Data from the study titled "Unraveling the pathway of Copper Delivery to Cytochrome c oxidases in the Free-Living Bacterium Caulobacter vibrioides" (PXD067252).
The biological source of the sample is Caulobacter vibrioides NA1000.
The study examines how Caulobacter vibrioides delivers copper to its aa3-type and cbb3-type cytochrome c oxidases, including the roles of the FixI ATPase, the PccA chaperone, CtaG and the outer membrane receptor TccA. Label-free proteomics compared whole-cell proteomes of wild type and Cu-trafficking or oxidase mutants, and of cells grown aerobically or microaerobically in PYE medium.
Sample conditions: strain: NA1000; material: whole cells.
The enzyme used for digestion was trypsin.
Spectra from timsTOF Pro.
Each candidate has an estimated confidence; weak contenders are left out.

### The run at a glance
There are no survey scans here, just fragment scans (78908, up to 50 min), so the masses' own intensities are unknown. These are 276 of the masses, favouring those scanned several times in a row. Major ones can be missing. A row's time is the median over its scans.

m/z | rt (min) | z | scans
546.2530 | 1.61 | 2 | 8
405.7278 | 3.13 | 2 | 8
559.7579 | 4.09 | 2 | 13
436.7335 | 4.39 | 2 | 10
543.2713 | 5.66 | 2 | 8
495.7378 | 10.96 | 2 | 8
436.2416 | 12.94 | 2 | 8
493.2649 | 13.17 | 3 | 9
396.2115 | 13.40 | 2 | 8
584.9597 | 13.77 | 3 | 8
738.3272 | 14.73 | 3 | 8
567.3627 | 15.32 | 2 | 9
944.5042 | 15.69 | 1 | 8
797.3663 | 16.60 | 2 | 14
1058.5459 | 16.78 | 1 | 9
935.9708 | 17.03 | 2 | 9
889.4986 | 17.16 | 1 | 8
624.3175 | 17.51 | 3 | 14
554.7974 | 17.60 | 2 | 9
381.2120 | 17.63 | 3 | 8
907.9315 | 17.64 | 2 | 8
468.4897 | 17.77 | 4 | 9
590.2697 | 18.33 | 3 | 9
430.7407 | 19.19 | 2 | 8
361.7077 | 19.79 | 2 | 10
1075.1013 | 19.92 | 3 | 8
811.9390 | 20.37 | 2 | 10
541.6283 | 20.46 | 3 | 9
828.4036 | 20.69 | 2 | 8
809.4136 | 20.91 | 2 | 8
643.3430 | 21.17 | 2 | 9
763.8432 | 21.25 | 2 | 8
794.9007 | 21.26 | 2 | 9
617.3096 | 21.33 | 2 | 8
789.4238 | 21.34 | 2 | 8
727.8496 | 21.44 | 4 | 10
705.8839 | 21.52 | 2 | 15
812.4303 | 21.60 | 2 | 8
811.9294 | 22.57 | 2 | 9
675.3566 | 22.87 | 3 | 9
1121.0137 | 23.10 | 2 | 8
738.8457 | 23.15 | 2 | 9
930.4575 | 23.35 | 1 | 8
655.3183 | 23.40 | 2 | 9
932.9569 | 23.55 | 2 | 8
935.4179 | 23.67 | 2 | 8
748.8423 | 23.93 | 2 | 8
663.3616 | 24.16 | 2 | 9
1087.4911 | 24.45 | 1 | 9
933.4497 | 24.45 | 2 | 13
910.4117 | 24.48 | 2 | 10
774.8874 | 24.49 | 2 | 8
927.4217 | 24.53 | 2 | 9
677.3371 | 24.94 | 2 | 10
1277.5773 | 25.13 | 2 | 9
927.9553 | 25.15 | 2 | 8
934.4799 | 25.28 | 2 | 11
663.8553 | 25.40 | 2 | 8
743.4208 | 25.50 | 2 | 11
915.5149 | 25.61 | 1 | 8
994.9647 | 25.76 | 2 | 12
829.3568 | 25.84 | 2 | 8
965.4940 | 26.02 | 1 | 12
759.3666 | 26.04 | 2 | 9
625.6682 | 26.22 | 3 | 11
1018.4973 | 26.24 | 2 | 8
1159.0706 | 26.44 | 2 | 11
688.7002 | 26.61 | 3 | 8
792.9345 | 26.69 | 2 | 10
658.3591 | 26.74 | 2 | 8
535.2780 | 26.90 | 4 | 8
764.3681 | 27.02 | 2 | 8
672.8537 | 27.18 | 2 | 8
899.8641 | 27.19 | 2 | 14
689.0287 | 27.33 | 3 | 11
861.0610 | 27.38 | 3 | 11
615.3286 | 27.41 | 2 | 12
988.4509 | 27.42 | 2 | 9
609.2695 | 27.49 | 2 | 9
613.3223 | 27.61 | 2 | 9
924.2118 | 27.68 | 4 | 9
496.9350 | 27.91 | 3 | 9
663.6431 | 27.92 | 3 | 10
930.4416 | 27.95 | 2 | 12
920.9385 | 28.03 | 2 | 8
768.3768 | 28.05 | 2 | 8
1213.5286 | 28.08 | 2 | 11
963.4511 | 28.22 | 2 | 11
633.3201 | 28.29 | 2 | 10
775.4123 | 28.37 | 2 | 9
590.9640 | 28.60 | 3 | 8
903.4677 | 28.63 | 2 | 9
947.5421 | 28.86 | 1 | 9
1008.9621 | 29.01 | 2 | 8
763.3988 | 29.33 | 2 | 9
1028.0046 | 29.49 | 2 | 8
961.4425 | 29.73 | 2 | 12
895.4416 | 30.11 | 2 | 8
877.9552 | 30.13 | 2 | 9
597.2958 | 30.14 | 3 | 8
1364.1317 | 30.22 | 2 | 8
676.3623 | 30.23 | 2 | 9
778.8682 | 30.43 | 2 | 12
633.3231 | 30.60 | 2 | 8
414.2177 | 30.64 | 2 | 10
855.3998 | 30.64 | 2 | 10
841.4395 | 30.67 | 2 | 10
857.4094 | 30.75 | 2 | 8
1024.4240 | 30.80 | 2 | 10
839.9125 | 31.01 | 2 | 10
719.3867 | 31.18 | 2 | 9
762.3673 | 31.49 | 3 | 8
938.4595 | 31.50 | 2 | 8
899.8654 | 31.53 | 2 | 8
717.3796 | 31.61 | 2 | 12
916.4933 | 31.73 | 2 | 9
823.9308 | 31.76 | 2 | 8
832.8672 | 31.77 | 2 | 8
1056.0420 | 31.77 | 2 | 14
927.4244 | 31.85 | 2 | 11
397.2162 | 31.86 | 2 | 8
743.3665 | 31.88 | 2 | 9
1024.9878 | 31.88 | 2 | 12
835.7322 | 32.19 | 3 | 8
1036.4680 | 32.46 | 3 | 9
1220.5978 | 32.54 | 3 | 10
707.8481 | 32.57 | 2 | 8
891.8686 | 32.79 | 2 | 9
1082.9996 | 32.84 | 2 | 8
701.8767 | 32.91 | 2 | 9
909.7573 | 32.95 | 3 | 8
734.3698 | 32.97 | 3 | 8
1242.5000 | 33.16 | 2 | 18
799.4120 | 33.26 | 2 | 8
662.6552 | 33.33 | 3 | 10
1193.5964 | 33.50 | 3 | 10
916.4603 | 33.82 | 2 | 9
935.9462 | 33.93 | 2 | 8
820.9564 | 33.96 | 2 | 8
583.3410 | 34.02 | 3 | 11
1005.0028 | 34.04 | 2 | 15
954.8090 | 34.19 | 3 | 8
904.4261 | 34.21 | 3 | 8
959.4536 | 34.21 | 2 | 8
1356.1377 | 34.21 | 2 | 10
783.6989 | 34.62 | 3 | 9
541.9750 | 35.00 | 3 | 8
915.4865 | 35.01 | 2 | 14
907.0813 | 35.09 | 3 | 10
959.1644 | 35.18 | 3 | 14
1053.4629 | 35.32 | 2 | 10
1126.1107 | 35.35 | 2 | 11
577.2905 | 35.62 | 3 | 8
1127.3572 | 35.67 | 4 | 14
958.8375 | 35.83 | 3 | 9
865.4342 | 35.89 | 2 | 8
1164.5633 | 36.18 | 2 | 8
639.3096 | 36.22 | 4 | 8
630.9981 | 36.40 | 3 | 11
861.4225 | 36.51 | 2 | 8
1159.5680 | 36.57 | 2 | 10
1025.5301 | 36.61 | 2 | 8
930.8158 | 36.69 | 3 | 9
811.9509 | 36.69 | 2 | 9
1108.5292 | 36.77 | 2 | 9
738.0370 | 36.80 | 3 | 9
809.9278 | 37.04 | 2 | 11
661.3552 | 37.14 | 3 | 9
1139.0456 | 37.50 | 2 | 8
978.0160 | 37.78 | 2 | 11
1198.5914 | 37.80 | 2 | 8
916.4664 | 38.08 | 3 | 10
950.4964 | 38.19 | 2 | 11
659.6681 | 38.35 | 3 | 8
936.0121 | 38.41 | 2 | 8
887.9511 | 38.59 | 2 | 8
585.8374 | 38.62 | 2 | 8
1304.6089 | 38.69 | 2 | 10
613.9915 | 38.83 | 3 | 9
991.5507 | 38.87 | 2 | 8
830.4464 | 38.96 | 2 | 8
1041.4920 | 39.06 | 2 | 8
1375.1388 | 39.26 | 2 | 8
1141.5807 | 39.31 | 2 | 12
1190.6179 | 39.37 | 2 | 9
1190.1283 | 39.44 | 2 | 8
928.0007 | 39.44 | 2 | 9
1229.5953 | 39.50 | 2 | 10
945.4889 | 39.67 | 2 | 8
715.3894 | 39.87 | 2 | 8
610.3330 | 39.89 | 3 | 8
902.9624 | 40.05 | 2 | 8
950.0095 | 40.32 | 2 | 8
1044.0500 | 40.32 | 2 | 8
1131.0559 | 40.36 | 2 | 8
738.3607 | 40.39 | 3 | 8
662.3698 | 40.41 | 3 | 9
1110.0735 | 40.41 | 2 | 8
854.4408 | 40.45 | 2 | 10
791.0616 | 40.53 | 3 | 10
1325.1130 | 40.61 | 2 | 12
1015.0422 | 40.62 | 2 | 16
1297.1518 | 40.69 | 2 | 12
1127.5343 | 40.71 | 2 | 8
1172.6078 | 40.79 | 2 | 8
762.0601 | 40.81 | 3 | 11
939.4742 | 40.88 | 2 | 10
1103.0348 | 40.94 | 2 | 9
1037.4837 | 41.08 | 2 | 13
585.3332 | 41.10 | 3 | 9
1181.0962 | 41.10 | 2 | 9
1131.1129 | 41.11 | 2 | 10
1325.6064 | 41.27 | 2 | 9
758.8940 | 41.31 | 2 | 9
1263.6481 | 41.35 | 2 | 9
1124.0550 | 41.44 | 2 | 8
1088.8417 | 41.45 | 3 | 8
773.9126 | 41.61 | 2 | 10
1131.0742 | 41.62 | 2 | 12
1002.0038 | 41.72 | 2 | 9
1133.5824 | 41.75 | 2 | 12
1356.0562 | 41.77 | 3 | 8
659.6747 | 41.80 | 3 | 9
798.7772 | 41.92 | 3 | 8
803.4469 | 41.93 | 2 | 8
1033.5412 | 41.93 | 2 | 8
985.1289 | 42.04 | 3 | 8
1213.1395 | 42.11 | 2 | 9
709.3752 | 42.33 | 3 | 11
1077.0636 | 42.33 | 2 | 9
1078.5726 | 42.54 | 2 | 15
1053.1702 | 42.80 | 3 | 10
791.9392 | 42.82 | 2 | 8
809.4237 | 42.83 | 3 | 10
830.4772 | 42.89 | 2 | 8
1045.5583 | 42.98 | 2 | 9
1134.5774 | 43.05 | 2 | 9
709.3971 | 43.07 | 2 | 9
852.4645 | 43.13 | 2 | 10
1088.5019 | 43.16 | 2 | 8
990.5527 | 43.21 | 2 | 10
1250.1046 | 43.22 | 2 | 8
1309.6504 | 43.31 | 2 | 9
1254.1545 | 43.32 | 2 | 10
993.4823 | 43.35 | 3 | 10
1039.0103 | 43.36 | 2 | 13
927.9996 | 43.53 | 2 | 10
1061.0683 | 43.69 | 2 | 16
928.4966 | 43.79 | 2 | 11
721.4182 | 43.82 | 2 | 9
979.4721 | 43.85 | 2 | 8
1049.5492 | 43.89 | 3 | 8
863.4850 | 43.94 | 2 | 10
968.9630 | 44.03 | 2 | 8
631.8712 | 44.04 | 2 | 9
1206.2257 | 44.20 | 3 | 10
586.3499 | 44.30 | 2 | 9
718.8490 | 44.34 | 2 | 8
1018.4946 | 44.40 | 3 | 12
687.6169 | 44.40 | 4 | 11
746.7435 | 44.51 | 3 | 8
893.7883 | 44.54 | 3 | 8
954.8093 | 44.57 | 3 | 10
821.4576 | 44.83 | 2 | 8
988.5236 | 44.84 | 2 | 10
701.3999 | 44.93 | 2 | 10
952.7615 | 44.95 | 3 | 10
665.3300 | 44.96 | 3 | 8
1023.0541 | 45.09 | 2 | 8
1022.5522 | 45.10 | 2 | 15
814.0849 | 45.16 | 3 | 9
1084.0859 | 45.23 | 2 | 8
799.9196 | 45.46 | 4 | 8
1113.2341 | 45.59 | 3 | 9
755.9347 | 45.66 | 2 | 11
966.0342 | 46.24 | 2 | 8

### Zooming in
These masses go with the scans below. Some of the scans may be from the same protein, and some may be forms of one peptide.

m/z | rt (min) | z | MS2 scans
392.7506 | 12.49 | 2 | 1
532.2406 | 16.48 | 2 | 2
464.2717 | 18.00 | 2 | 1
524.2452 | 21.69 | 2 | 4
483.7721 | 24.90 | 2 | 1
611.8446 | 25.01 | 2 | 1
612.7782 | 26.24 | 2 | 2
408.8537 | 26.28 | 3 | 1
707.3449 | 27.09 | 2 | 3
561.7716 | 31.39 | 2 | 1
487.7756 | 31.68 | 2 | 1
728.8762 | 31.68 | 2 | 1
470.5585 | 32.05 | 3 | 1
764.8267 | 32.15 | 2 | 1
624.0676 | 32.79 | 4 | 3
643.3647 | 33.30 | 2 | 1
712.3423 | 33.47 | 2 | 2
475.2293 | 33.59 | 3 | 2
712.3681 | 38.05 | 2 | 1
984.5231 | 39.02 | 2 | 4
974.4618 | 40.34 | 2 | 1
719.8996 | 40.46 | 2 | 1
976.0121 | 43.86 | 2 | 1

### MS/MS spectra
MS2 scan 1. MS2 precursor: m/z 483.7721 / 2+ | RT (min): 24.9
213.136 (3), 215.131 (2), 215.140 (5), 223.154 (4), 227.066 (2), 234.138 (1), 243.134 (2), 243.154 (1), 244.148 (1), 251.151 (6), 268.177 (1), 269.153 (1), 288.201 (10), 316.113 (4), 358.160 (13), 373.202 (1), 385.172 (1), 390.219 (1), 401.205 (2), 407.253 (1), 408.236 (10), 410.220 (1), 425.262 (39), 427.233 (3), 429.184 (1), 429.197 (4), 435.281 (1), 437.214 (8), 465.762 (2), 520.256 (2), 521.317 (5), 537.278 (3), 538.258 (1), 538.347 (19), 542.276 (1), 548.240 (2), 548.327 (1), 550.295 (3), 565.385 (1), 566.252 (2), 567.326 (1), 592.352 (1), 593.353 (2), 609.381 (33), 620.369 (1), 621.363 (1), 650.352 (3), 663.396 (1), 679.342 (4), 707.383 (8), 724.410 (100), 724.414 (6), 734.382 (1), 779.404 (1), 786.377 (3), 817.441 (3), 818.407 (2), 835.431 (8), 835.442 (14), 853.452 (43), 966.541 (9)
Fragment assignments: 215.140 [a2], 223.154 [int(IH-CO)], 243.134 [b2], 251.151 [int(IH)], 288.201 [y2], 316.113 [int(EDA)], 358.160 [b3], 401.205 [a4], 407.253 [y3-H2O], 408.236 [y3-NH3], 425.262 [y3], 427.233 [y7++], 429.197 [b4], 437.214 [int(DAIH)], 521.317 [y4-NH3], 538.347 [y4], 542.276 [b5], 592.352 [y5-NH3], 609.381 [y5], 679.342 [b6], 707.383 [y6-NH3], 724.410 [y6], 835.442 [y7-H2O], 853.452 [y7], 966.541 [precursor]
ID: LEDAIHIR
Estimated confidence: 0.99
Source protein: HD family metal-dependent phosphohydrolase (CCNA_03892, A0A0H3ICY6)

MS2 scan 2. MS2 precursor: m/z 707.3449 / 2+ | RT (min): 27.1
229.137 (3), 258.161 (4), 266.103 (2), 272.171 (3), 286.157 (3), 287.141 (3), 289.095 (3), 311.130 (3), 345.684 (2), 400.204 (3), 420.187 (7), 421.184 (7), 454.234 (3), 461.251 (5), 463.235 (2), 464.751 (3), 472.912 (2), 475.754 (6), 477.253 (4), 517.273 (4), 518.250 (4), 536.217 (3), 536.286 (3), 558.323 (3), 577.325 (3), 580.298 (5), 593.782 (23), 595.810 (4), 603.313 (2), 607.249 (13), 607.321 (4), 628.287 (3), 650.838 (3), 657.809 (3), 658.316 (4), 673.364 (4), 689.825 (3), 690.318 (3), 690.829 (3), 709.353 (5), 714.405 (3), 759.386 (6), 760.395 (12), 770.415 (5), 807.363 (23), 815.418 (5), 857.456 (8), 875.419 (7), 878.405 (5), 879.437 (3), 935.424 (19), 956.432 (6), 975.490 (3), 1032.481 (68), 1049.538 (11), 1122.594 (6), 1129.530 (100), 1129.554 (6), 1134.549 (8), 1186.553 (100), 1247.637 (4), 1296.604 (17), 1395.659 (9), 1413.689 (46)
Fragment assignments: 421.184 [y3], 461.251 [b5-H2O], 536.217 [y4], 536.286 [b6], 593.782 [y12++], 607.249 [y5], 607.321 [b7], 657.809 [y13++], 658.316 [y13++ M+1], 807.363 [y7], 878.405 [y8], 935.424 [y9], 975.490 [b11-H2O], 1032.481 [y10], 1129.530 [y11], 1186.553 [y12], 1296.604 [y13-H2O], 1413.689 [precursor]
ID: VQGPPGATVADMDR
Estimated confidence: 0.99
Source protein: Cation/multidrug efflux pump AcrB (acrB, A0A0H3CCS3)

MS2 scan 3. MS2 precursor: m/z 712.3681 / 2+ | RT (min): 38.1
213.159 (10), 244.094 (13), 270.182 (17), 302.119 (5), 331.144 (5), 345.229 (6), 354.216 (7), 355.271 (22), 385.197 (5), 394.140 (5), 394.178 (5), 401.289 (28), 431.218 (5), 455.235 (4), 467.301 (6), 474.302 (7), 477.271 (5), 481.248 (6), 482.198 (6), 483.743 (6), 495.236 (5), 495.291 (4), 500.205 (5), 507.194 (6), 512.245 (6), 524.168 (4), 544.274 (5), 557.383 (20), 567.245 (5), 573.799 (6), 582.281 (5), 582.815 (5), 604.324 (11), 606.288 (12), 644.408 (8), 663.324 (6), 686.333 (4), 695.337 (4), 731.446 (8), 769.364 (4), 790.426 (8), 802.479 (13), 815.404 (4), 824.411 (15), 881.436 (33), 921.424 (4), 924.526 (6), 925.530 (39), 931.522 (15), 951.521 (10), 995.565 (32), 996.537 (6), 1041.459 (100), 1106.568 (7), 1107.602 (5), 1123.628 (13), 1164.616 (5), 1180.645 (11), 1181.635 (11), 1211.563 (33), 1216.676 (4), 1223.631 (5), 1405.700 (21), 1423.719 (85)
Fragment assignments: 213.159 [b2], 270.182 [b3], 331.144 [int(GIC[+57.0215])], 345.229 [y3], 604.324 [y5], 606.288 [y11++], 824.411 [y7], 881.436 [y8], 1041.459 [y9], 1211.563 [y11], 1423.719 [precursor]
ID: VLGIC[+57.0215]GGYQMLGR
Estimated confidence: 0.50
Could also be: VLGLC[+57.0215]GGYQMLGR (0.50)
The I/L forms fit the peaks equally well.
Source protein: Cobyric acid synthase (cobQ, A0A0H3C8A6)

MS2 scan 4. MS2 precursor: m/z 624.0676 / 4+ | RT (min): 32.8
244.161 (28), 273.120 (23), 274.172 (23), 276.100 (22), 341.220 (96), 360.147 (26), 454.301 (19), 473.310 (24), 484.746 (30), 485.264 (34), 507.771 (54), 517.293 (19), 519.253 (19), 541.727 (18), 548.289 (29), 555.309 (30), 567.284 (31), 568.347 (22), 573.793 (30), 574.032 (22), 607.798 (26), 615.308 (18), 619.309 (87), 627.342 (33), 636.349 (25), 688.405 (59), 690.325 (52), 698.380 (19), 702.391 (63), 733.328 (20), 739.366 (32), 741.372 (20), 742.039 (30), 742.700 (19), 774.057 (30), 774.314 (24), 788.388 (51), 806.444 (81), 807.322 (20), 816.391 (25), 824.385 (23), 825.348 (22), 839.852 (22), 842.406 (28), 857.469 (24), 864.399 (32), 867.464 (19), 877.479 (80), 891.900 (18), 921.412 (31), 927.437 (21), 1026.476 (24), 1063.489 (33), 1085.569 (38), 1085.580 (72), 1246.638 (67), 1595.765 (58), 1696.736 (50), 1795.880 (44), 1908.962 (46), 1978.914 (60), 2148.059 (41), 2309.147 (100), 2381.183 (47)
Fragment assignments: 273.120 [int(SGQ)], 473.310 [y5], 507.771 [y10++], 698.380 [b7], 741.372 [y23+++], 806.444 [y8], 877.479 [y9], 1085.569 [y11], 1595.765 [y17], 1795.880 [y19], 1908.962 [y20], 2148.059 [y22-NH3], 2309.147 [y24]
ID: LASGQQLISHGSGGDAHAAFDAALAK
Estimated confidence: 0.90
Source protein: Ribosome hibernation promoting factor (hpf, A0A0H3CE34)

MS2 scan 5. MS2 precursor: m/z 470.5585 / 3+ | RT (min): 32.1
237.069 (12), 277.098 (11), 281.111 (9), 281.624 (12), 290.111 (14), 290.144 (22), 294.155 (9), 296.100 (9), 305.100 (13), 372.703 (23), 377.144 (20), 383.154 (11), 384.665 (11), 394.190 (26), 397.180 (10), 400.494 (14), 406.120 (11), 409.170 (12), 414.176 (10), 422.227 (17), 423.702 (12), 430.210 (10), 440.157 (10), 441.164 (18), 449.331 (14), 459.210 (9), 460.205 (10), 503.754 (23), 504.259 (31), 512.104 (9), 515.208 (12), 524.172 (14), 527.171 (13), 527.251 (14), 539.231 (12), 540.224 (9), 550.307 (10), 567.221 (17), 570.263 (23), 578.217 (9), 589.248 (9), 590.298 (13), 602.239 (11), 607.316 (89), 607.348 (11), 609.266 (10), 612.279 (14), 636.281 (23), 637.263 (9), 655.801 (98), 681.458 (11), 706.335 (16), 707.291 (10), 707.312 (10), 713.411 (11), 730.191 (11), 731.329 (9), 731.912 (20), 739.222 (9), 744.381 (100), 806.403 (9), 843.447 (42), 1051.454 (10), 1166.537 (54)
Fragment assignments: 290.144 [y2], 294.155 [int(VHG)], 422.227 [y7++], 503.754 [y8++], 539.231 [a5], 550.307 [y4], 567.221 [b5], 590.298 [y5-NH3], 607.316 [y5], 609.266 [b11-H2O++], 612.279 [y10++], 655.801 [y11++], 744.381 [y6], 843.447 [y7], 1166.537 [y9]
ID: VSGC[+57.0215]YVHGLFDR
Estimated confidence: 0.99
Source protein: a variant or close relative of Cobyric acid synthase (cobQ, A0A0H3C8A6)

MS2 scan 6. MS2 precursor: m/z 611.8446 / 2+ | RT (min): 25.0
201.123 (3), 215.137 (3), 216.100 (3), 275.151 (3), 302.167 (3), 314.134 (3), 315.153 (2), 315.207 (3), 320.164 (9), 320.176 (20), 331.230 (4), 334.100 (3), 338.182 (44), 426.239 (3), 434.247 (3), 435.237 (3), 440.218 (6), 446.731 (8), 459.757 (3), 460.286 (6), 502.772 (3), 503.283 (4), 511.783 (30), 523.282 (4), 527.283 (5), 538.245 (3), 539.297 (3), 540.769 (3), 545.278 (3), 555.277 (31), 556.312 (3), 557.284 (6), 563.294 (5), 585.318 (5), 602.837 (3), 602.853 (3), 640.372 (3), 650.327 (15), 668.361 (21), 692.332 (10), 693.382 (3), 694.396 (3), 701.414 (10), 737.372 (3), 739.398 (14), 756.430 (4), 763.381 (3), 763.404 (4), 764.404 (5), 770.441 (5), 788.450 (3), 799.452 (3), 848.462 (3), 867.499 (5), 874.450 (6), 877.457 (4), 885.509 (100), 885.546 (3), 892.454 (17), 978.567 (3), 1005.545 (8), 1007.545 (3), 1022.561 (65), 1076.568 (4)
Fragment assignments: 201.123 [b2], 320.176 [b3-H2O], 331.230 [y3], 338.182 [b3], 434.247 [y8-H2O++], 435.237 [b4], 446.731 [b8++], 460.286 [y4], 502.772 [y9-H2O++], 511.783 [y9++], 555.277 [int(PSQIE)], 602.837 [precursor-H2O++], 650.327 [b6], 668.361 [int(PSQIEI)], 701.414 [y6], 763.404 [b7], 770.441 [y7-H2O], 788.450 [y7], 867.499 [y8-H2O], 874.450 [b8-H2O], 885.509 [y8], 892.454 [b8], 1005.545 [b9], 1022.561 [y9], 1076.568 [b10]
ID: SLHPSQIEIAK
Estimated confidence: 0.99
Source protein: Citrate lyase beta subunit (CCNA_03094, A0A0H3CAR4)

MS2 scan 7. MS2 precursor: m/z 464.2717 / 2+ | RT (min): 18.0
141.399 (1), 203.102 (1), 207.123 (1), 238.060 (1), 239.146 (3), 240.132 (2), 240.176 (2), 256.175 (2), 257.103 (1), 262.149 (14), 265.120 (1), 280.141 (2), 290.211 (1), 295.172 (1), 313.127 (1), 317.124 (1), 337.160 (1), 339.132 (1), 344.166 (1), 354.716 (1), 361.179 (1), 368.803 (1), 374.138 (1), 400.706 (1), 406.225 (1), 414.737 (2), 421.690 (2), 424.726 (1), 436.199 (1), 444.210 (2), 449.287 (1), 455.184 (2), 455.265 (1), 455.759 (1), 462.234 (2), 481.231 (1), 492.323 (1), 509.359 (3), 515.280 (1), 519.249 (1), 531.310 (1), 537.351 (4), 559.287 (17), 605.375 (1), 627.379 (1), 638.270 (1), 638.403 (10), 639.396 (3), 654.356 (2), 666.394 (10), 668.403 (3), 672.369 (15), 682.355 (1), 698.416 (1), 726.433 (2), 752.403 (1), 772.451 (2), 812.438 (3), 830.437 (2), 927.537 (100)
Fragment assignments: 239.146 [b2-NH3], 256.175 [b2], 262.149 [y2], 280.141 [y5++], 406.225 [y7-NH3++], 414.737 [y7++], 449.287 [b4-NH3], 455.265 [precursor-H2O++], 455.759 [precursor-NH3++], 462.234 [y4], 509.359 [a5], 537.351 [b5], 559.287 [y5], 638.403 [a6], 654.356 [y6-H2O], 666.394 [b6], 672.369 [y6], 927.537 [precursor]
ID: VRLPAESR
Estimated confidence: 0.99
Source protein: Cation/multidrug efflux pump AcrB (acrB, A0A0H3CCS3)

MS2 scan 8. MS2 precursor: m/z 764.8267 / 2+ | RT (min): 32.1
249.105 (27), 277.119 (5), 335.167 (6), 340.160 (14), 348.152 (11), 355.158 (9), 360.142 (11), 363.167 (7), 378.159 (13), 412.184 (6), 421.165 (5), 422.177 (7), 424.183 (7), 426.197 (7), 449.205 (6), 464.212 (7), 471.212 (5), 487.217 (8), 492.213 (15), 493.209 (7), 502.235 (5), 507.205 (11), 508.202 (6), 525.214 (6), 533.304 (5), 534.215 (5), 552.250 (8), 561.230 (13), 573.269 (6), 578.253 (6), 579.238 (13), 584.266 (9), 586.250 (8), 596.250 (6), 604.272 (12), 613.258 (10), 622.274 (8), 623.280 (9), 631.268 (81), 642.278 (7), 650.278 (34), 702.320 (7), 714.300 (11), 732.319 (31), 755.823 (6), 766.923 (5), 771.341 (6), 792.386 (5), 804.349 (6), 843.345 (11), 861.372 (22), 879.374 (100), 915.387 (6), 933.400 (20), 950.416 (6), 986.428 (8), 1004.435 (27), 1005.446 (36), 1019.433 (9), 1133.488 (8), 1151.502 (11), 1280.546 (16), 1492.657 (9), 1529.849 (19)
Fragment assignments: 249.105 [y2], 277.119 [int(FE)], 360.142 [y3-H2O], 363.167 [b4], 449.205 [int(AFET)], 464.212 [a5], 492.213 [b5], 507.205 [y4-H2O], 525.214 [y4], 561.230 [b6-H2O], 578.253 [y5-H2O], 579.238 [b6], 596.250 [y5], 631.268 [int(PDAAFE)], 650.278 [b7], 755.823 [precursor-H2O++], 861.372 [y8-H2O], 879.374 [y8], 915.387 [b10-H2O], 933.400 [b10], 950.416 [y9], 986.428 [b11-H2O], 1004.435 [b11], 1019.433 [y10-H2O], 1133.488 [b12-H2O], 1151.502 [b12], 1280.546 [b13]
ID: AAGYESAPDAAFETE
Estimated confidence: 0.75
Could also be: AAGYESAPGEAFETE (0.15)
More than one sequence is compatible with the scan.

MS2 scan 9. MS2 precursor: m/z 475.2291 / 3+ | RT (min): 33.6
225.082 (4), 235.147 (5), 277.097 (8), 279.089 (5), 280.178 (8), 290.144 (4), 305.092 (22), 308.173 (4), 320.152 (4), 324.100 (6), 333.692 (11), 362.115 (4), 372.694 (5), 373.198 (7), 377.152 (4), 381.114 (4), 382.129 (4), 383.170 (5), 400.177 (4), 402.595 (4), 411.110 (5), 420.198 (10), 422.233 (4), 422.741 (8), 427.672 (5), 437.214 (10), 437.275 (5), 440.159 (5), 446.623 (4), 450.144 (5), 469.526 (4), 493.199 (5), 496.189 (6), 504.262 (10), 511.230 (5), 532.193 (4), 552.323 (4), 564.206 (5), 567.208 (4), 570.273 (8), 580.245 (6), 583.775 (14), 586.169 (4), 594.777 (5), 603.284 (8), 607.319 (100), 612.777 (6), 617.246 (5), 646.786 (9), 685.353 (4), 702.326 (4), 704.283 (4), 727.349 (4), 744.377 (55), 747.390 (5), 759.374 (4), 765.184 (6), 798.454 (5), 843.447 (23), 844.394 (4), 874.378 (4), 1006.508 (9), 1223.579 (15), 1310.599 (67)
Fragment assignments: 290.144 [y2], 305.092 [int(SGC[+57.0215])], 308.173 [int(HGL)], 324.100 [int(C[+57.0215]Y)], 372.694 [y6++], 400.177 [b7-H2O++], 422.233 [y7++], 437.214 [y3], 583.775 [y9++], 603.284 [y10-H2O++], 607.319 [y5], 646.786 [y11-H2O++], 727.349 [y6-NH3], 744.377 [y6], 843.447 [y7], 874.378 [b8], 1006.508 [y8], 1223.579 [y10], 1310.599 [y11]
ID: ISGC[+57.0215]YVHGLFDR
Estimated confidence: 0.99
Source protein: Cobyric acid synthase (cobQ, A0A0H3C8A6)

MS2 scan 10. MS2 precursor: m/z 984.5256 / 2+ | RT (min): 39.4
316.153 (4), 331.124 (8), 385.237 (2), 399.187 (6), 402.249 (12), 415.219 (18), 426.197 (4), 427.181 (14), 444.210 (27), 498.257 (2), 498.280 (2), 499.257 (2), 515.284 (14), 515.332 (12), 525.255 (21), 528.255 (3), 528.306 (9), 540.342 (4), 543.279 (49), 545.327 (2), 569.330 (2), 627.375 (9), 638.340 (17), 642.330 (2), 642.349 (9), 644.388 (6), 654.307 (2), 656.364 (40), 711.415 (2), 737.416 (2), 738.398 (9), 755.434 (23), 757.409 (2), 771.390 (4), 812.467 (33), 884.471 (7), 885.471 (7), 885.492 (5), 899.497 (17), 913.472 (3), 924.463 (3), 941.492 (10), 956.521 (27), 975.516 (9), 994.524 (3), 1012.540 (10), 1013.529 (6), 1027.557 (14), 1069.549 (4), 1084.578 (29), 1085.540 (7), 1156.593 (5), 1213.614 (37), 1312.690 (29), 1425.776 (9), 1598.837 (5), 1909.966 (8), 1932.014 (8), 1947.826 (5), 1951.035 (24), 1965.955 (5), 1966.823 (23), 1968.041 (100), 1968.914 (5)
Fragment assignments: 316.153 [int(SDL)], 331.124 [b3], 402.249 [y3], 415.219 [int(SDLV)], 426.197 [b4-H2O], 427.181 [b4-NH3], 444.210 [b4], 515.284 [a5], 515.332 [y4], 543.279 [b5], 656.364 [b6], 737.416 [b7-H2O], 738.398 [b7-NH3], 755.434 [b7], 812.467 [y7], 884.471 [b8], 885.471 [b8 M+1], 899.497 [y8], 924.463 [b9-NH3], 941.492 [b9], 956.521 [y9], 975.516 [precursor-H2O++], 994.524 [b10-H2O], 1012.540 [b10], 1027.557 [y10], 1069.549 [b11], 1084.578 [y11], 1156.593 [b12], 1213.614 [y12], 1312.690 [y13], 1425.776 [y14], 1968.041 [precursor]
ID: QSDLVIVEGAGSPAEINLR
Estimated confidence: 0.99
Source protein: Cobyric acid synthase (cobQ, A0A0H3C8A6)

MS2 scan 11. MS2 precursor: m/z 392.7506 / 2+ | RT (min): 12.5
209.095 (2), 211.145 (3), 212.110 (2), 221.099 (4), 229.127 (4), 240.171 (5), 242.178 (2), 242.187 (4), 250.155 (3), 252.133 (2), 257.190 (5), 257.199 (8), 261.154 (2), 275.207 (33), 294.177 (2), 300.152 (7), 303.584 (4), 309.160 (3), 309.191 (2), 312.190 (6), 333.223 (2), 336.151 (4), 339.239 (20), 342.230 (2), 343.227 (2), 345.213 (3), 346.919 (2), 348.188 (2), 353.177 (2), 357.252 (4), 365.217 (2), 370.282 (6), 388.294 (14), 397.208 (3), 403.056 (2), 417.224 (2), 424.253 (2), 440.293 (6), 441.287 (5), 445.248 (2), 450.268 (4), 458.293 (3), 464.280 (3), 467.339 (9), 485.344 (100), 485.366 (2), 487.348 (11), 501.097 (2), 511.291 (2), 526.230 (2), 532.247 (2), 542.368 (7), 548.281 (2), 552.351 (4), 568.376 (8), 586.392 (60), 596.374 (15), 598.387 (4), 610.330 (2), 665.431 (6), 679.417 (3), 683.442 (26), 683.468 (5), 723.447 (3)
Fragment assignments: 211.145 [int(PI)], 242.187 [int(IK)], 257.199 [y2-H2O], 275.207 [y2], 300.152 [b3], 312.190 [int(TPI)], 333.223 [y6-H2O++], 339.239 [int(PIK)], 342.230 [y6++], 370.282 [y3-H2O], 388.294 [y3], 397.208 [b4], 485.344 [y4], 568.376 [y5-H2O], 586.392 [y5], 665.431 [y6-H2O], 683.442 [y6]
ID: TPTPIKK
Estimated confidence: 0.99
Source protein: HD family metal-dependent phosphohydrolase (CCNA_03892, A0A0H3ICY6)

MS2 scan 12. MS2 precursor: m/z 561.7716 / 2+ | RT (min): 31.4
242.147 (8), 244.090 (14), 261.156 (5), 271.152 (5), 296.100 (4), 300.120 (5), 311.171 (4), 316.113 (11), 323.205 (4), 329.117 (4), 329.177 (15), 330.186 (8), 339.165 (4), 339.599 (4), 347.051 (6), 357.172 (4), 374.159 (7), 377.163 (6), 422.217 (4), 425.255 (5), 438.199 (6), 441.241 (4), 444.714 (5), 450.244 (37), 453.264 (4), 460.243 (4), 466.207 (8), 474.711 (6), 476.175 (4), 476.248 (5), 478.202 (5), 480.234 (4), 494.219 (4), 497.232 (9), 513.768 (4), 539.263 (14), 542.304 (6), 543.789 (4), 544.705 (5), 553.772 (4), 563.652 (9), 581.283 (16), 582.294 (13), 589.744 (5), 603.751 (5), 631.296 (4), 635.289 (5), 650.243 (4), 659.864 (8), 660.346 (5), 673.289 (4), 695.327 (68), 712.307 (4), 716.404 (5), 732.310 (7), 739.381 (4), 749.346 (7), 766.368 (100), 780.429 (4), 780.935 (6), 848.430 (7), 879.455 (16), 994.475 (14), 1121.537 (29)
Fragment assignments: 244.090 [b3], 339.165 [b4-H2O], 357.172 [b4], 450.244 [y4], 581.283 [y5], 673.289 [b7], 695.327 [y6], 712.307 [b8-H2O], 749.346 [y7-NH3], 766.368 [y7], 879.455 [y8], 994.475 [y9]
ID: AGDIANMGFAR
Estimated confidence: 0.99
Source protein: a variant or close relative of Cobyric acid synthase (cobQ, A0A0H3C8A6)

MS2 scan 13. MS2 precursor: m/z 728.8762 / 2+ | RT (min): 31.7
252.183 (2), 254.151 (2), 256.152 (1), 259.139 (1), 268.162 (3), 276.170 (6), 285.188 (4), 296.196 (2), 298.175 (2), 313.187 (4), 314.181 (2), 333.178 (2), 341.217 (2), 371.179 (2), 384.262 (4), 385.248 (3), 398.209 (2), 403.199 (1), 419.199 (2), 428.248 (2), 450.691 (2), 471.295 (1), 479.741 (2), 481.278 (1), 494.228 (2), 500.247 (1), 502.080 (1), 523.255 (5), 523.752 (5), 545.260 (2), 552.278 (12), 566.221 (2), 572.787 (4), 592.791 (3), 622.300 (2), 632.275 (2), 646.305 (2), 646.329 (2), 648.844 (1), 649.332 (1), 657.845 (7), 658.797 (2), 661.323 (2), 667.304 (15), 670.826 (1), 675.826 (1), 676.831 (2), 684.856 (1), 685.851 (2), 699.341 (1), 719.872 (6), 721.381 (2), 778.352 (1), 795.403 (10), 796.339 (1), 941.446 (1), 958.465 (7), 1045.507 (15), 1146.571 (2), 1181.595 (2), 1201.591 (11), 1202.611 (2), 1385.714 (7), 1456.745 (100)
Fragment assignments: 259.139 [y2-NH3], 276.170 [y2], 313.187 [b4], 398.209 [y6++], 479.741 [y7++], 481.278 [b6-H2O], 494.228 [int(SYKD)], 523.255 [y8++], 523.752 [y8++ M+1], 552.278 [y4], 572.787 [y9++], 592.791 [y10-NH3++], 648.844 [y11-H2O++], 649.332 [y11-NH3++], 657.845 [y11++], 667.304 [y5], 684.856 [y12-NH3++], 719.872 [precursor-H2O++], 795.403 [y6], 941.446 [y7-NH3], 958.465 [y7], 1045.507 [y8], 1181.595 [b11], 1201.591 [y10], 1385.714 [y12], 1456.745 [precursor]
ID: AALGVSYKDFETR
Estimated confidence: 0.99
Source protein: HD family metal-dependent phosphohydrolase (CCNA_03892, A0A0H3ICY6)

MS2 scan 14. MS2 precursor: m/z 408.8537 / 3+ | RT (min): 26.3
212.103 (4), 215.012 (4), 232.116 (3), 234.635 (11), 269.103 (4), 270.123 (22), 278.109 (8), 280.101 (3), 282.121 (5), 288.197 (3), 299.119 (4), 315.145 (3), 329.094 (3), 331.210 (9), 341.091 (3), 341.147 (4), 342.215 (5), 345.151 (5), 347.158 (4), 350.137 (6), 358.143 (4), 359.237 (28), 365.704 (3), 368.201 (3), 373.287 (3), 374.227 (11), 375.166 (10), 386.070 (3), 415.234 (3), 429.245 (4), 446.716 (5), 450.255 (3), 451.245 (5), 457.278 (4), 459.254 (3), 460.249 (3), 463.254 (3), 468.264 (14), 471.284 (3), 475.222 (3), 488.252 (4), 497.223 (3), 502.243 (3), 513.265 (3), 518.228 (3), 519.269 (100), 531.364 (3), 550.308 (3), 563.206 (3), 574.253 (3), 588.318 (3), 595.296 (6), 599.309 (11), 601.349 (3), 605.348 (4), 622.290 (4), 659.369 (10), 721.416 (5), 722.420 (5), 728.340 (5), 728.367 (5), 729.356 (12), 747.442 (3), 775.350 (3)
Fragment assignments: 234.635 [y4++], 331.210 [y3], 450.255 [y4-H2O], 451.245 [y4-NH3], 468.264 [y4], 599.309 [y5], 728.340 [y6]
ID: FEGYEMHVGR
Estimated confidence: 0.90
Source protein: Cobyric acid synthase (cobQ, A0A0H3C8A6)

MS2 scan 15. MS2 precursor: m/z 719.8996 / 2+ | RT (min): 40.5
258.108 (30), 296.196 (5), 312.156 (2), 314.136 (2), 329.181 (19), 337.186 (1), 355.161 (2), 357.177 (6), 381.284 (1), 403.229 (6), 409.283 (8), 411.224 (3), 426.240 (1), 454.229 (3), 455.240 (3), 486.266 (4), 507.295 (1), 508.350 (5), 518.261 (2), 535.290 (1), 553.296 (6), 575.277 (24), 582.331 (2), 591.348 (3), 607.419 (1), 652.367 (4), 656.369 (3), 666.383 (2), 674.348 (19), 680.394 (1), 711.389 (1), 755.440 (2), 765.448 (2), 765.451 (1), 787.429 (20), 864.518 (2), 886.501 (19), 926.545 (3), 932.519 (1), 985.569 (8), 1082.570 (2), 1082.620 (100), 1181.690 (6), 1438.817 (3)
Fragment assignments: 258.108 [b3], 296.196 [int(VPV)], 312.156 [int(DVP)], 329.181 [a4], 357.177 [b4], 403.229 [y3], 409.283 [int(PVVL)], 411.224 [int(DVPV)], 454.229 [b5], 508.350 [int(PVVLV)], 518.261 [y4], 535.290 [b6-H2O], 553.296 [b6], 575.277 [y5], 591.348 [y11++], 652.367 [b7], 674.348 [y6], 711.389 [precursor-NH3++], 765.451 [b8], 787.429 [y7], 864.518 [b9], 886.501 [y8], 985.569 [y9], 1082.620 [y10], 1181.690 [y11]
ID: AADVPVVLVGDIDR
Estimated confidence: 0.99
Source protein: Cobyric acid synthase (cobQ, A0A0H3C8A6)

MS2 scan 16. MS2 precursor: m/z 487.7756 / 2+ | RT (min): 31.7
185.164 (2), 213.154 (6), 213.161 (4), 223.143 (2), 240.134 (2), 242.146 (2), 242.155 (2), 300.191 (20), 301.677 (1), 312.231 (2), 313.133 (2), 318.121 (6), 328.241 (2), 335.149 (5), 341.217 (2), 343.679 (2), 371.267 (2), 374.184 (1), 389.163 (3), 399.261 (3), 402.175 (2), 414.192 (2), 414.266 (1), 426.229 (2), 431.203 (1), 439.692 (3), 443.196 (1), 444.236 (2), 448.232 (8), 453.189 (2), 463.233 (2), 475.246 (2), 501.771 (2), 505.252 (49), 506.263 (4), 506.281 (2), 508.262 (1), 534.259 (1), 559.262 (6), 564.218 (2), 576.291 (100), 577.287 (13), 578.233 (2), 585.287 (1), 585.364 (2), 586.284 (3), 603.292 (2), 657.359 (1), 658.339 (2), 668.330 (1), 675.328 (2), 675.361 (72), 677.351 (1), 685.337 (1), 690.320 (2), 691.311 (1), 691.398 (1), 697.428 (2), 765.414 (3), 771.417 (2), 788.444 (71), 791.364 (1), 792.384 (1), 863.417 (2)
Fragment assignments: 185.164 [int(VL-CO)], 213.161 [int(VL)], 300.191 [b3], 318.121 [y2-NH3], 335.149 [y2], 341.217 [int(LVAG)], 371.267 [a4], 399.261 [b4], 431.203 [y3-NH3], 448.232 [y3], 505.252 [y4], 559.262 [y5-NH3], 576.291 [y5], 658.339 [y6-NH3], 675.361 [y6], 771.417 [y7-NH3], 788.444 [y7]
ID: SVLVAGLC[+57.0215]R
Estimated confidence: 0.99
Source protein: Cobyric acid synthase (cobQ, A0A0H3C8A6)

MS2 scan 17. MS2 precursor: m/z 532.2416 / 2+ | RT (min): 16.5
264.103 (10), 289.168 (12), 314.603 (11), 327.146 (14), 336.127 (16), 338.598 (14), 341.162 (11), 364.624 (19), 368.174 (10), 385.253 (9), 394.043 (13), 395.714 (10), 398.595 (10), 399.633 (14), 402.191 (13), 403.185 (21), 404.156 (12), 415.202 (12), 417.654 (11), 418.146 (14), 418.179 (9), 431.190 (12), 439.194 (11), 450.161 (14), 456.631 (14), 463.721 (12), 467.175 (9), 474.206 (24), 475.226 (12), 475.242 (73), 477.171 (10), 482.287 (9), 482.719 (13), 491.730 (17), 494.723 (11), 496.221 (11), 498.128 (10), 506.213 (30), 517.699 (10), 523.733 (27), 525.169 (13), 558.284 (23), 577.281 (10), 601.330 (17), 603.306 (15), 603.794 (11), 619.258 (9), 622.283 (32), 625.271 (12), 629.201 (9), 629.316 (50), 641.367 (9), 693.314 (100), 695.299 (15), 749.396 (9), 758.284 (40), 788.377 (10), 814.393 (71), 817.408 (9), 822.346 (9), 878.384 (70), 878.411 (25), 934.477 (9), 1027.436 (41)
Fragment assignments: 404.156 [int(GQAM[+15.9949])], 431.190 [y8-NH3++], 475.242 [y4], 523.733 [precursor-NH3++], 622.283 [y5], 629.316 [y6-CH4SO], 693.314 [y6], 758.284 [b7-NH3], 814.393 [y8-CH4SO], 878.384 [y8]
ID: GQGQAM[+15.9949]WGGR
Estimated confidence: 0.90
Source protein: Argininosuccinate lyase (argH, A0A0H3CBQ4)

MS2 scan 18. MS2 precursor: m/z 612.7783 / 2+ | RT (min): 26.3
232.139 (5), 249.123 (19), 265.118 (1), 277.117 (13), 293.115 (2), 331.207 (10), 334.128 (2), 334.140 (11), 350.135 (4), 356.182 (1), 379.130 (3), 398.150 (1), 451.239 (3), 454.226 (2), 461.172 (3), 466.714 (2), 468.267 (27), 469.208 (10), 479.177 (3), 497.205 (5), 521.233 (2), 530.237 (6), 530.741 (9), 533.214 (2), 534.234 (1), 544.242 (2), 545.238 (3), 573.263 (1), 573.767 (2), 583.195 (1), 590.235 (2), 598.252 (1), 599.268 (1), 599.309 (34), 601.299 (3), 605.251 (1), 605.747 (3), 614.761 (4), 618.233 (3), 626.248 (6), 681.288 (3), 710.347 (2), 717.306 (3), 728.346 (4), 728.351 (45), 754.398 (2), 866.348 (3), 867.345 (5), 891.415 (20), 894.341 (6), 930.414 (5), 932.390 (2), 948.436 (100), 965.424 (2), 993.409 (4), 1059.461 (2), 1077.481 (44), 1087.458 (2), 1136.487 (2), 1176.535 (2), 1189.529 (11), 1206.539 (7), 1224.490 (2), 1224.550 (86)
The same neutral mass as scan 14, in a different charge state and at about the same time. Shared peaks include that scan's y3, y4, y5 and y6.
Fragment assignments: 232.139 [y2], 249.123 [a2], 265.118 [int(YE-CO)], 277.117 [b2], 293.115 [int(YE)], 331.207 [y3], 334.140 [b3], 350.135 [int(EGY)], 398.150 [int(EMH)], 451.239 [y4-NH3], 468.267 [y4], 469.208 [a4], 479.177 [int(EGYE)], 497.205 [b4], 530.237 [y9-H2O++], 598.252 [a5], 599.309 [y5], 626.248 [b5], 710.347 [y6-H2O], 728.351 [y6], 866.348 [a7], 891.415 [y7], 894.341 [b7], 930.414 [y8-H2O], 948.436 [y8], 965.424 [a8], 993.409 [b8], 1059.461 [y9-H2O], 1077.481 [y9], 1224.550 [precursor]
ID: FEGYEMHVGR
Estimated confidence: 0.99
Source protein: Cobyric acid synthase (cobQ, A0A0H3C8A6)

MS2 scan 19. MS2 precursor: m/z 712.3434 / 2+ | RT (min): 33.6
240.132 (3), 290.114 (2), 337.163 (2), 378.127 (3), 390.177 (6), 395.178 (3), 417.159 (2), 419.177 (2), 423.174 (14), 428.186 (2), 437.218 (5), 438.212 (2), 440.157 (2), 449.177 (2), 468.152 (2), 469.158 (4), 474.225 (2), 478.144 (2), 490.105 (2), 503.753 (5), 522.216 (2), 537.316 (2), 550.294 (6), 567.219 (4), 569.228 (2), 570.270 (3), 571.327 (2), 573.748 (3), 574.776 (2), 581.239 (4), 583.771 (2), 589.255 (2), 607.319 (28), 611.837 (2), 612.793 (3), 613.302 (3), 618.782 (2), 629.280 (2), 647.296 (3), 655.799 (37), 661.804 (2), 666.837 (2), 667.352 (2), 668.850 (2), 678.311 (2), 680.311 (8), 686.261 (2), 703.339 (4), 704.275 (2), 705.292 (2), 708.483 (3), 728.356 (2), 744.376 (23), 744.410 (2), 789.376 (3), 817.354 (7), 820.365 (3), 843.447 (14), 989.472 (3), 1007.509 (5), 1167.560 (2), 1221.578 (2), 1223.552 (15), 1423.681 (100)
The same neutral mass as scan 9, in a different charge state and at about the same time. Recurring here: scan 9's y3, y5, y6, y7, y9++ and y10.
Fragment assignments: 240.132 [b3-H2O], 437.218 [y3], 468.152 [int(SGC[+57.0215]Y)], 503.753 [y8++], 550.294 [y4], 574.776 [y9-H2O++], 581.239 [b5], 583.771 [y9++], 607.319 [y5], 647.296 [y11-NH3++], 655.799 [y11++], 680.311 [b6], 703.339 [precursor-H2O++], 744.376 [y6], 817.354 [b7], 843.447 [y7], 989.472 [y8-NH3], 1223.552 [y10], 1423.681 [precursor]
ID: ISGC[+57.0215]YVHGLFDR
Estimated confidence: 0.99
Source protein: Cobyric acid synthase (cobQ, A0A0H3C8A6)

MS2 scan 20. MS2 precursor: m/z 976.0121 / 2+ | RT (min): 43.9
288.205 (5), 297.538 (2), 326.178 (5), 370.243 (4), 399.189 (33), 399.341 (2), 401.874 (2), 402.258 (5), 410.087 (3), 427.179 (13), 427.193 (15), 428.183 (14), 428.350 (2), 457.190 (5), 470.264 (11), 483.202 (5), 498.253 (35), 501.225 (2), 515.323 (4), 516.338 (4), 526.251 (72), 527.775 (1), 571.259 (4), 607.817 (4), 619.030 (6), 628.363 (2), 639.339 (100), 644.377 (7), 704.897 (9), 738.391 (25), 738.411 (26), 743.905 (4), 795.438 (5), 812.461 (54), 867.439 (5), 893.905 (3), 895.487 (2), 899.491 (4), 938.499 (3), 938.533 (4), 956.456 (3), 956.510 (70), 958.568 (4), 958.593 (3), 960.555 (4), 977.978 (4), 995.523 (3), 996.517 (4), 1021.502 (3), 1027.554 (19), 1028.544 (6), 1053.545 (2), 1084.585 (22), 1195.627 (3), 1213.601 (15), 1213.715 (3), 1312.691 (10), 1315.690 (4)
Compared with scan 10, this peptide measures about 17.03 Da lighter. Recurring here: that scan's y4, y7, y8, y9, y10, y11, y12 and y13. Moved by the same mass: that scan's b4 to 427.179, b5 to 526.251, b6 to 639.339, b7 to 738.411, b8 to 867.439.
Fragment assignments: 288.205 [y2], 399.189 [a4], 427.179 [b4], 470.264 [int(EINL)], 498.253 [a5], 515.323 [y4], 526.251 [b5], 639.339 [b6], 644.377 [y5], 738.411 [b7], 795.438 [y7-NH3], 812.461 [y7], 867.439 [b8], 899.491 [y8], 938.499 [y9-H2O], 956.510 [y9], 995.523 [b10], 1027.554 [y10], 1084.585 [y11], 1195.627 [y12-H2O], 1213.601 [y12], 1312.691 [y13]
ID: [-17.0265]-QSDLVIVEGAGSPAEINLR
Estimated confidence: 0.99
Source protein: Cobyric acid synthase (cobQ, A0A0H3C8A6)

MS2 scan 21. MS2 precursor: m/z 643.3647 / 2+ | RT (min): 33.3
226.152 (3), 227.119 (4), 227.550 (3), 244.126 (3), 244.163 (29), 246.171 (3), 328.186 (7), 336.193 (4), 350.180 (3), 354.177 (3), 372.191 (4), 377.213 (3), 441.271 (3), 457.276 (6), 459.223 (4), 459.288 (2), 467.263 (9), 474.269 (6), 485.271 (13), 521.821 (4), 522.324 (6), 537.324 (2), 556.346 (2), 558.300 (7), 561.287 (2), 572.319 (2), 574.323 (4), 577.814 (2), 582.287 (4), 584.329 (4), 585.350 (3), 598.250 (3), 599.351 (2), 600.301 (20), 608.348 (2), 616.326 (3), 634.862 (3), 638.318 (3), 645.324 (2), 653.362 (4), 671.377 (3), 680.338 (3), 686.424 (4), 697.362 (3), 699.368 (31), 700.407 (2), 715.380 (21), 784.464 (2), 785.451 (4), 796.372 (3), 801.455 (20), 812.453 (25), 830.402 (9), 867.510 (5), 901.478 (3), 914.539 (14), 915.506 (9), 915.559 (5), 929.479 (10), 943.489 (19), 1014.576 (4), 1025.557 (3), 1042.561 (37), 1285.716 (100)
Fragment assignments: 244.163 [y2], 328.186 [int(IDV)], 354.177 [b4-H2O], 372.191 [b4], 441.271 [int(IDVI)], 457.276 [a5], 467.263 [b5-H2O], 474.269 [y4], 485.271 [b5], 521.821 [y9++], 582.287 [b6-H2O], 600.301 [b6], 671.377 [a7], 686.424 [y6], 699.368 [b7], 801.455 [y7], 812.453 [b8], 914.539 [y8], 943.489 [b9], 1042.561 [b10], 1285.716 [precursor]
ID: AGDKIDVIMVPK
Estimated confidence: 0.99
Source protein: Citrate lyase beta subunit (CCNA_03094, A0A0H3CAR4)

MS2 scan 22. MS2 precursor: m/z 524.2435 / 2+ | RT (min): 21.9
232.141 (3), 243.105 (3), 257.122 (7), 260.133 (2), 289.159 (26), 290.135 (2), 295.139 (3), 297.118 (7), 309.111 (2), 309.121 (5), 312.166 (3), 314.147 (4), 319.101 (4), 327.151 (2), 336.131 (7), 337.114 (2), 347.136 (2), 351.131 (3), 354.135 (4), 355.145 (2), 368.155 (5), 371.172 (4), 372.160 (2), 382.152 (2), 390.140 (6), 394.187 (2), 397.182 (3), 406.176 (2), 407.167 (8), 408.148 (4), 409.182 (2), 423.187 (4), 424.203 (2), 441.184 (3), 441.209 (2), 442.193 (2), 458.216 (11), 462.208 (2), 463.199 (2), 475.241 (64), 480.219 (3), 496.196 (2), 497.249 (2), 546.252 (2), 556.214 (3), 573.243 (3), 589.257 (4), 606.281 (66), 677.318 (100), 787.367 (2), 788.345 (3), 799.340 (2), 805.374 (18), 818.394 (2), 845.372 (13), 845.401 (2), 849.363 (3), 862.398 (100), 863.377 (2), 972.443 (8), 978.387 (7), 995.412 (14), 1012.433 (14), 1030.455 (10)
Compared with scan 17, the neutral mass is about 16.00 Da lighter. Recurring here: scan 17's y4. Moved by the same mass: scan 17's y5 to 606.281, y6 to 677.318, y8 to 862.398.
Fragment assignments: 232.141 [y2], 243.105 [b3], 257.122 [int(GQA)], 289.159 [y3], 314.147 [int(QGQ)], 354.135 [b4-NH3], 371.172 [b4], 423.187 [y8-NH3++], 458.216 [y4-NH3], 475.241 [y4], 556.214 [b6-NH3], 573.243 [b6], 589.257 [y5-NH3], 606.281 [y5], 677.318 [y6], 788.345 [y7-NH3], 805.374 [y7], 845.372 [y8-NH3], 862.398 [y8]
ID: GQGQAMWGGR
Estimated confidence: 0.99
Source protein: Argininosuccinate lyase (argH, A0A0H3CBQ4)

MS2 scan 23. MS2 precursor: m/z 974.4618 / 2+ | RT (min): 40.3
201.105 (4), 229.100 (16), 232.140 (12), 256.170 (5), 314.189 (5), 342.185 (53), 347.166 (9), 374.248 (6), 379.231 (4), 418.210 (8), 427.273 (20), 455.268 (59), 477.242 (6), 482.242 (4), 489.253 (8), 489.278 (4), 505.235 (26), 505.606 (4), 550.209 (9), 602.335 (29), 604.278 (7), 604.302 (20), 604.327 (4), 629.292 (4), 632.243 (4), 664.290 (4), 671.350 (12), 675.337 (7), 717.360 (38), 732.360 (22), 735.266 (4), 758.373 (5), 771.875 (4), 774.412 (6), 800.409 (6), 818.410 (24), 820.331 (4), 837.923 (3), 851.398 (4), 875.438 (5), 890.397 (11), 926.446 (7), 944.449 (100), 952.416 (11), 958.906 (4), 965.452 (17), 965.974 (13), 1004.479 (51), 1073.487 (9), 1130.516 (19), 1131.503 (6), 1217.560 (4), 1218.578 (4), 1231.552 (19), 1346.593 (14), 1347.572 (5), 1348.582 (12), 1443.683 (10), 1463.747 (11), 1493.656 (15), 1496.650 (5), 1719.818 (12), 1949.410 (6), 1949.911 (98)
Fragment assignments: 201.105 [a2], 229.100 [b2], 232.140 [y2], 314.189 [a3], 342.185 [b3], 347.166 [y3], 418.210 [y4], 427.273 [a4], 455.268 [b4], 505.235 [y5], 602.335 [b5], 604.302 [y6], 675.337 [y7], 717.360 [b6], 732.360 [y8], 800.409 [b7-H2O], 818.410 [b7], 851.398 [y17-H2O++], 875.438 [b8], 926.446 [y10-H2O], 944.449 [y10], 965.452 [precursor-H2O++], 1004.479 [b9], 1073.487 [y11], 1130.516 [y12], 1231.552 [y13], 1346.593 [y14], 1443.683 [b14], 1493.656 [y15], 1719.818 [y17]
ID: PMLIFDTGEPDGAVSADGR
Estimated confidence: 0.99
Source protein: Cobyric acid synthase (cobQ, A0A0H3C8A6)

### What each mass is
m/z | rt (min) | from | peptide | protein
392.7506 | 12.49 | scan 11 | TPTPIKK | HD family metal-dependent phosphohydrolase (A0A0H3ICY6)
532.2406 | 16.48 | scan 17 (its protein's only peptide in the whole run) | GQGQAM[+15.9949]WGGR | argH (rests on one peptide)
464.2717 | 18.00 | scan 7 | VRLPAESR | acrB
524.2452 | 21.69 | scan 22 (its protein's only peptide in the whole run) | GQGQAMWGGR | argH (rests on one peptide)
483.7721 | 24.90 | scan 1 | LEDAIHIR | HD family metal-dependent phosphohydrolase (A0A0H3ICY6)
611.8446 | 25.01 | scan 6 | SLHPSQIEIAK | Citrate lyase beta subunit (A0A0H3CAR4)
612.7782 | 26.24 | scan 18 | FEGYEMHVGR | cobQ
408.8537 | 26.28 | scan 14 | FEGYEMHVGR | cobQ
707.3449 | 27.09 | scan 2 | VQGPPGATVADMDR | acrB
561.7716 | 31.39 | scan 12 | AGDIANMGFAR | a variant or close relative of cobQ
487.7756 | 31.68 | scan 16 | SVLVAGLC[+57.0215]R | cobQ
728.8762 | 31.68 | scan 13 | AALGVSYKDFETR | HD family metal-dependent phosphohydrolase (A0A0H3ICY6)
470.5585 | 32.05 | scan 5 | VSGC[+57.0215]YVHGLFDR | a variant or close relative of cobQ
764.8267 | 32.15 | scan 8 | AAGYESAPDAAFETE (uncertain) | -
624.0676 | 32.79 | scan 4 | LASGQQLISHGSGGDAHAAFDAALAK | hpf
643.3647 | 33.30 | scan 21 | AGDKIDVIMVPK | Citrate lyase beta subunit (A0A0H3CAR4)
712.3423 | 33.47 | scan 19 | ISGC[+57.0215]YVHGLFDR | cobQ
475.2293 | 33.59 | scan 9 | ISGC[+57.0215]YVHGLFDR | cobQ
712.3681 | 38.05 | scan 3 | VLGIC[+57.0215]GGYQMLGR (I or L uncertain) | cobQ
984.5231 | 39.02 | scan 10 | QSDLVIVEGAGSPAEINLR | cobQ
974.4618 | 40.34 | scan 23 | PMLIFDTGEPDGAVSADGR | cobQ
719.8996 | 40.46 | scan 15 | AADVPVVLVGDIDR | cobQ
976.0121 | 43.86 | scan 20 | [-17.0265]-QSDLVIVEGAGSPAEINLR | cobQ

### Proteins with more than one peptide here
- Scans 1, 11 and 13: 3 peptides of HD family metal-dependent phosphohydrolase (CCNA_03892, A0A0H3ICY6). These scans cover residues 105-125 and 132-138 of its 214 residues.
- Scans 2 and 7: 2 peptides of Cation/multidrug efflux pump AcrB (acrB, A0A0H3CCS3). These scans cover residues 567-580 and 757-764 of its 1041 residues.
- Scans 3, 5, 9, 10, 12, 14, 15, 16, 18, 19, 20 and 23: 9 peptides of Cobyric acid synthase (cobQ, A0A0H3C8A6) or of its close relatives.
- Scans 6 and 21: 2 peptides of Citrate lyase beta subunit (CCNA_03094, A0A0H3CAR4). These scans cover residues 116-127 and 277-287 of its 352 residues.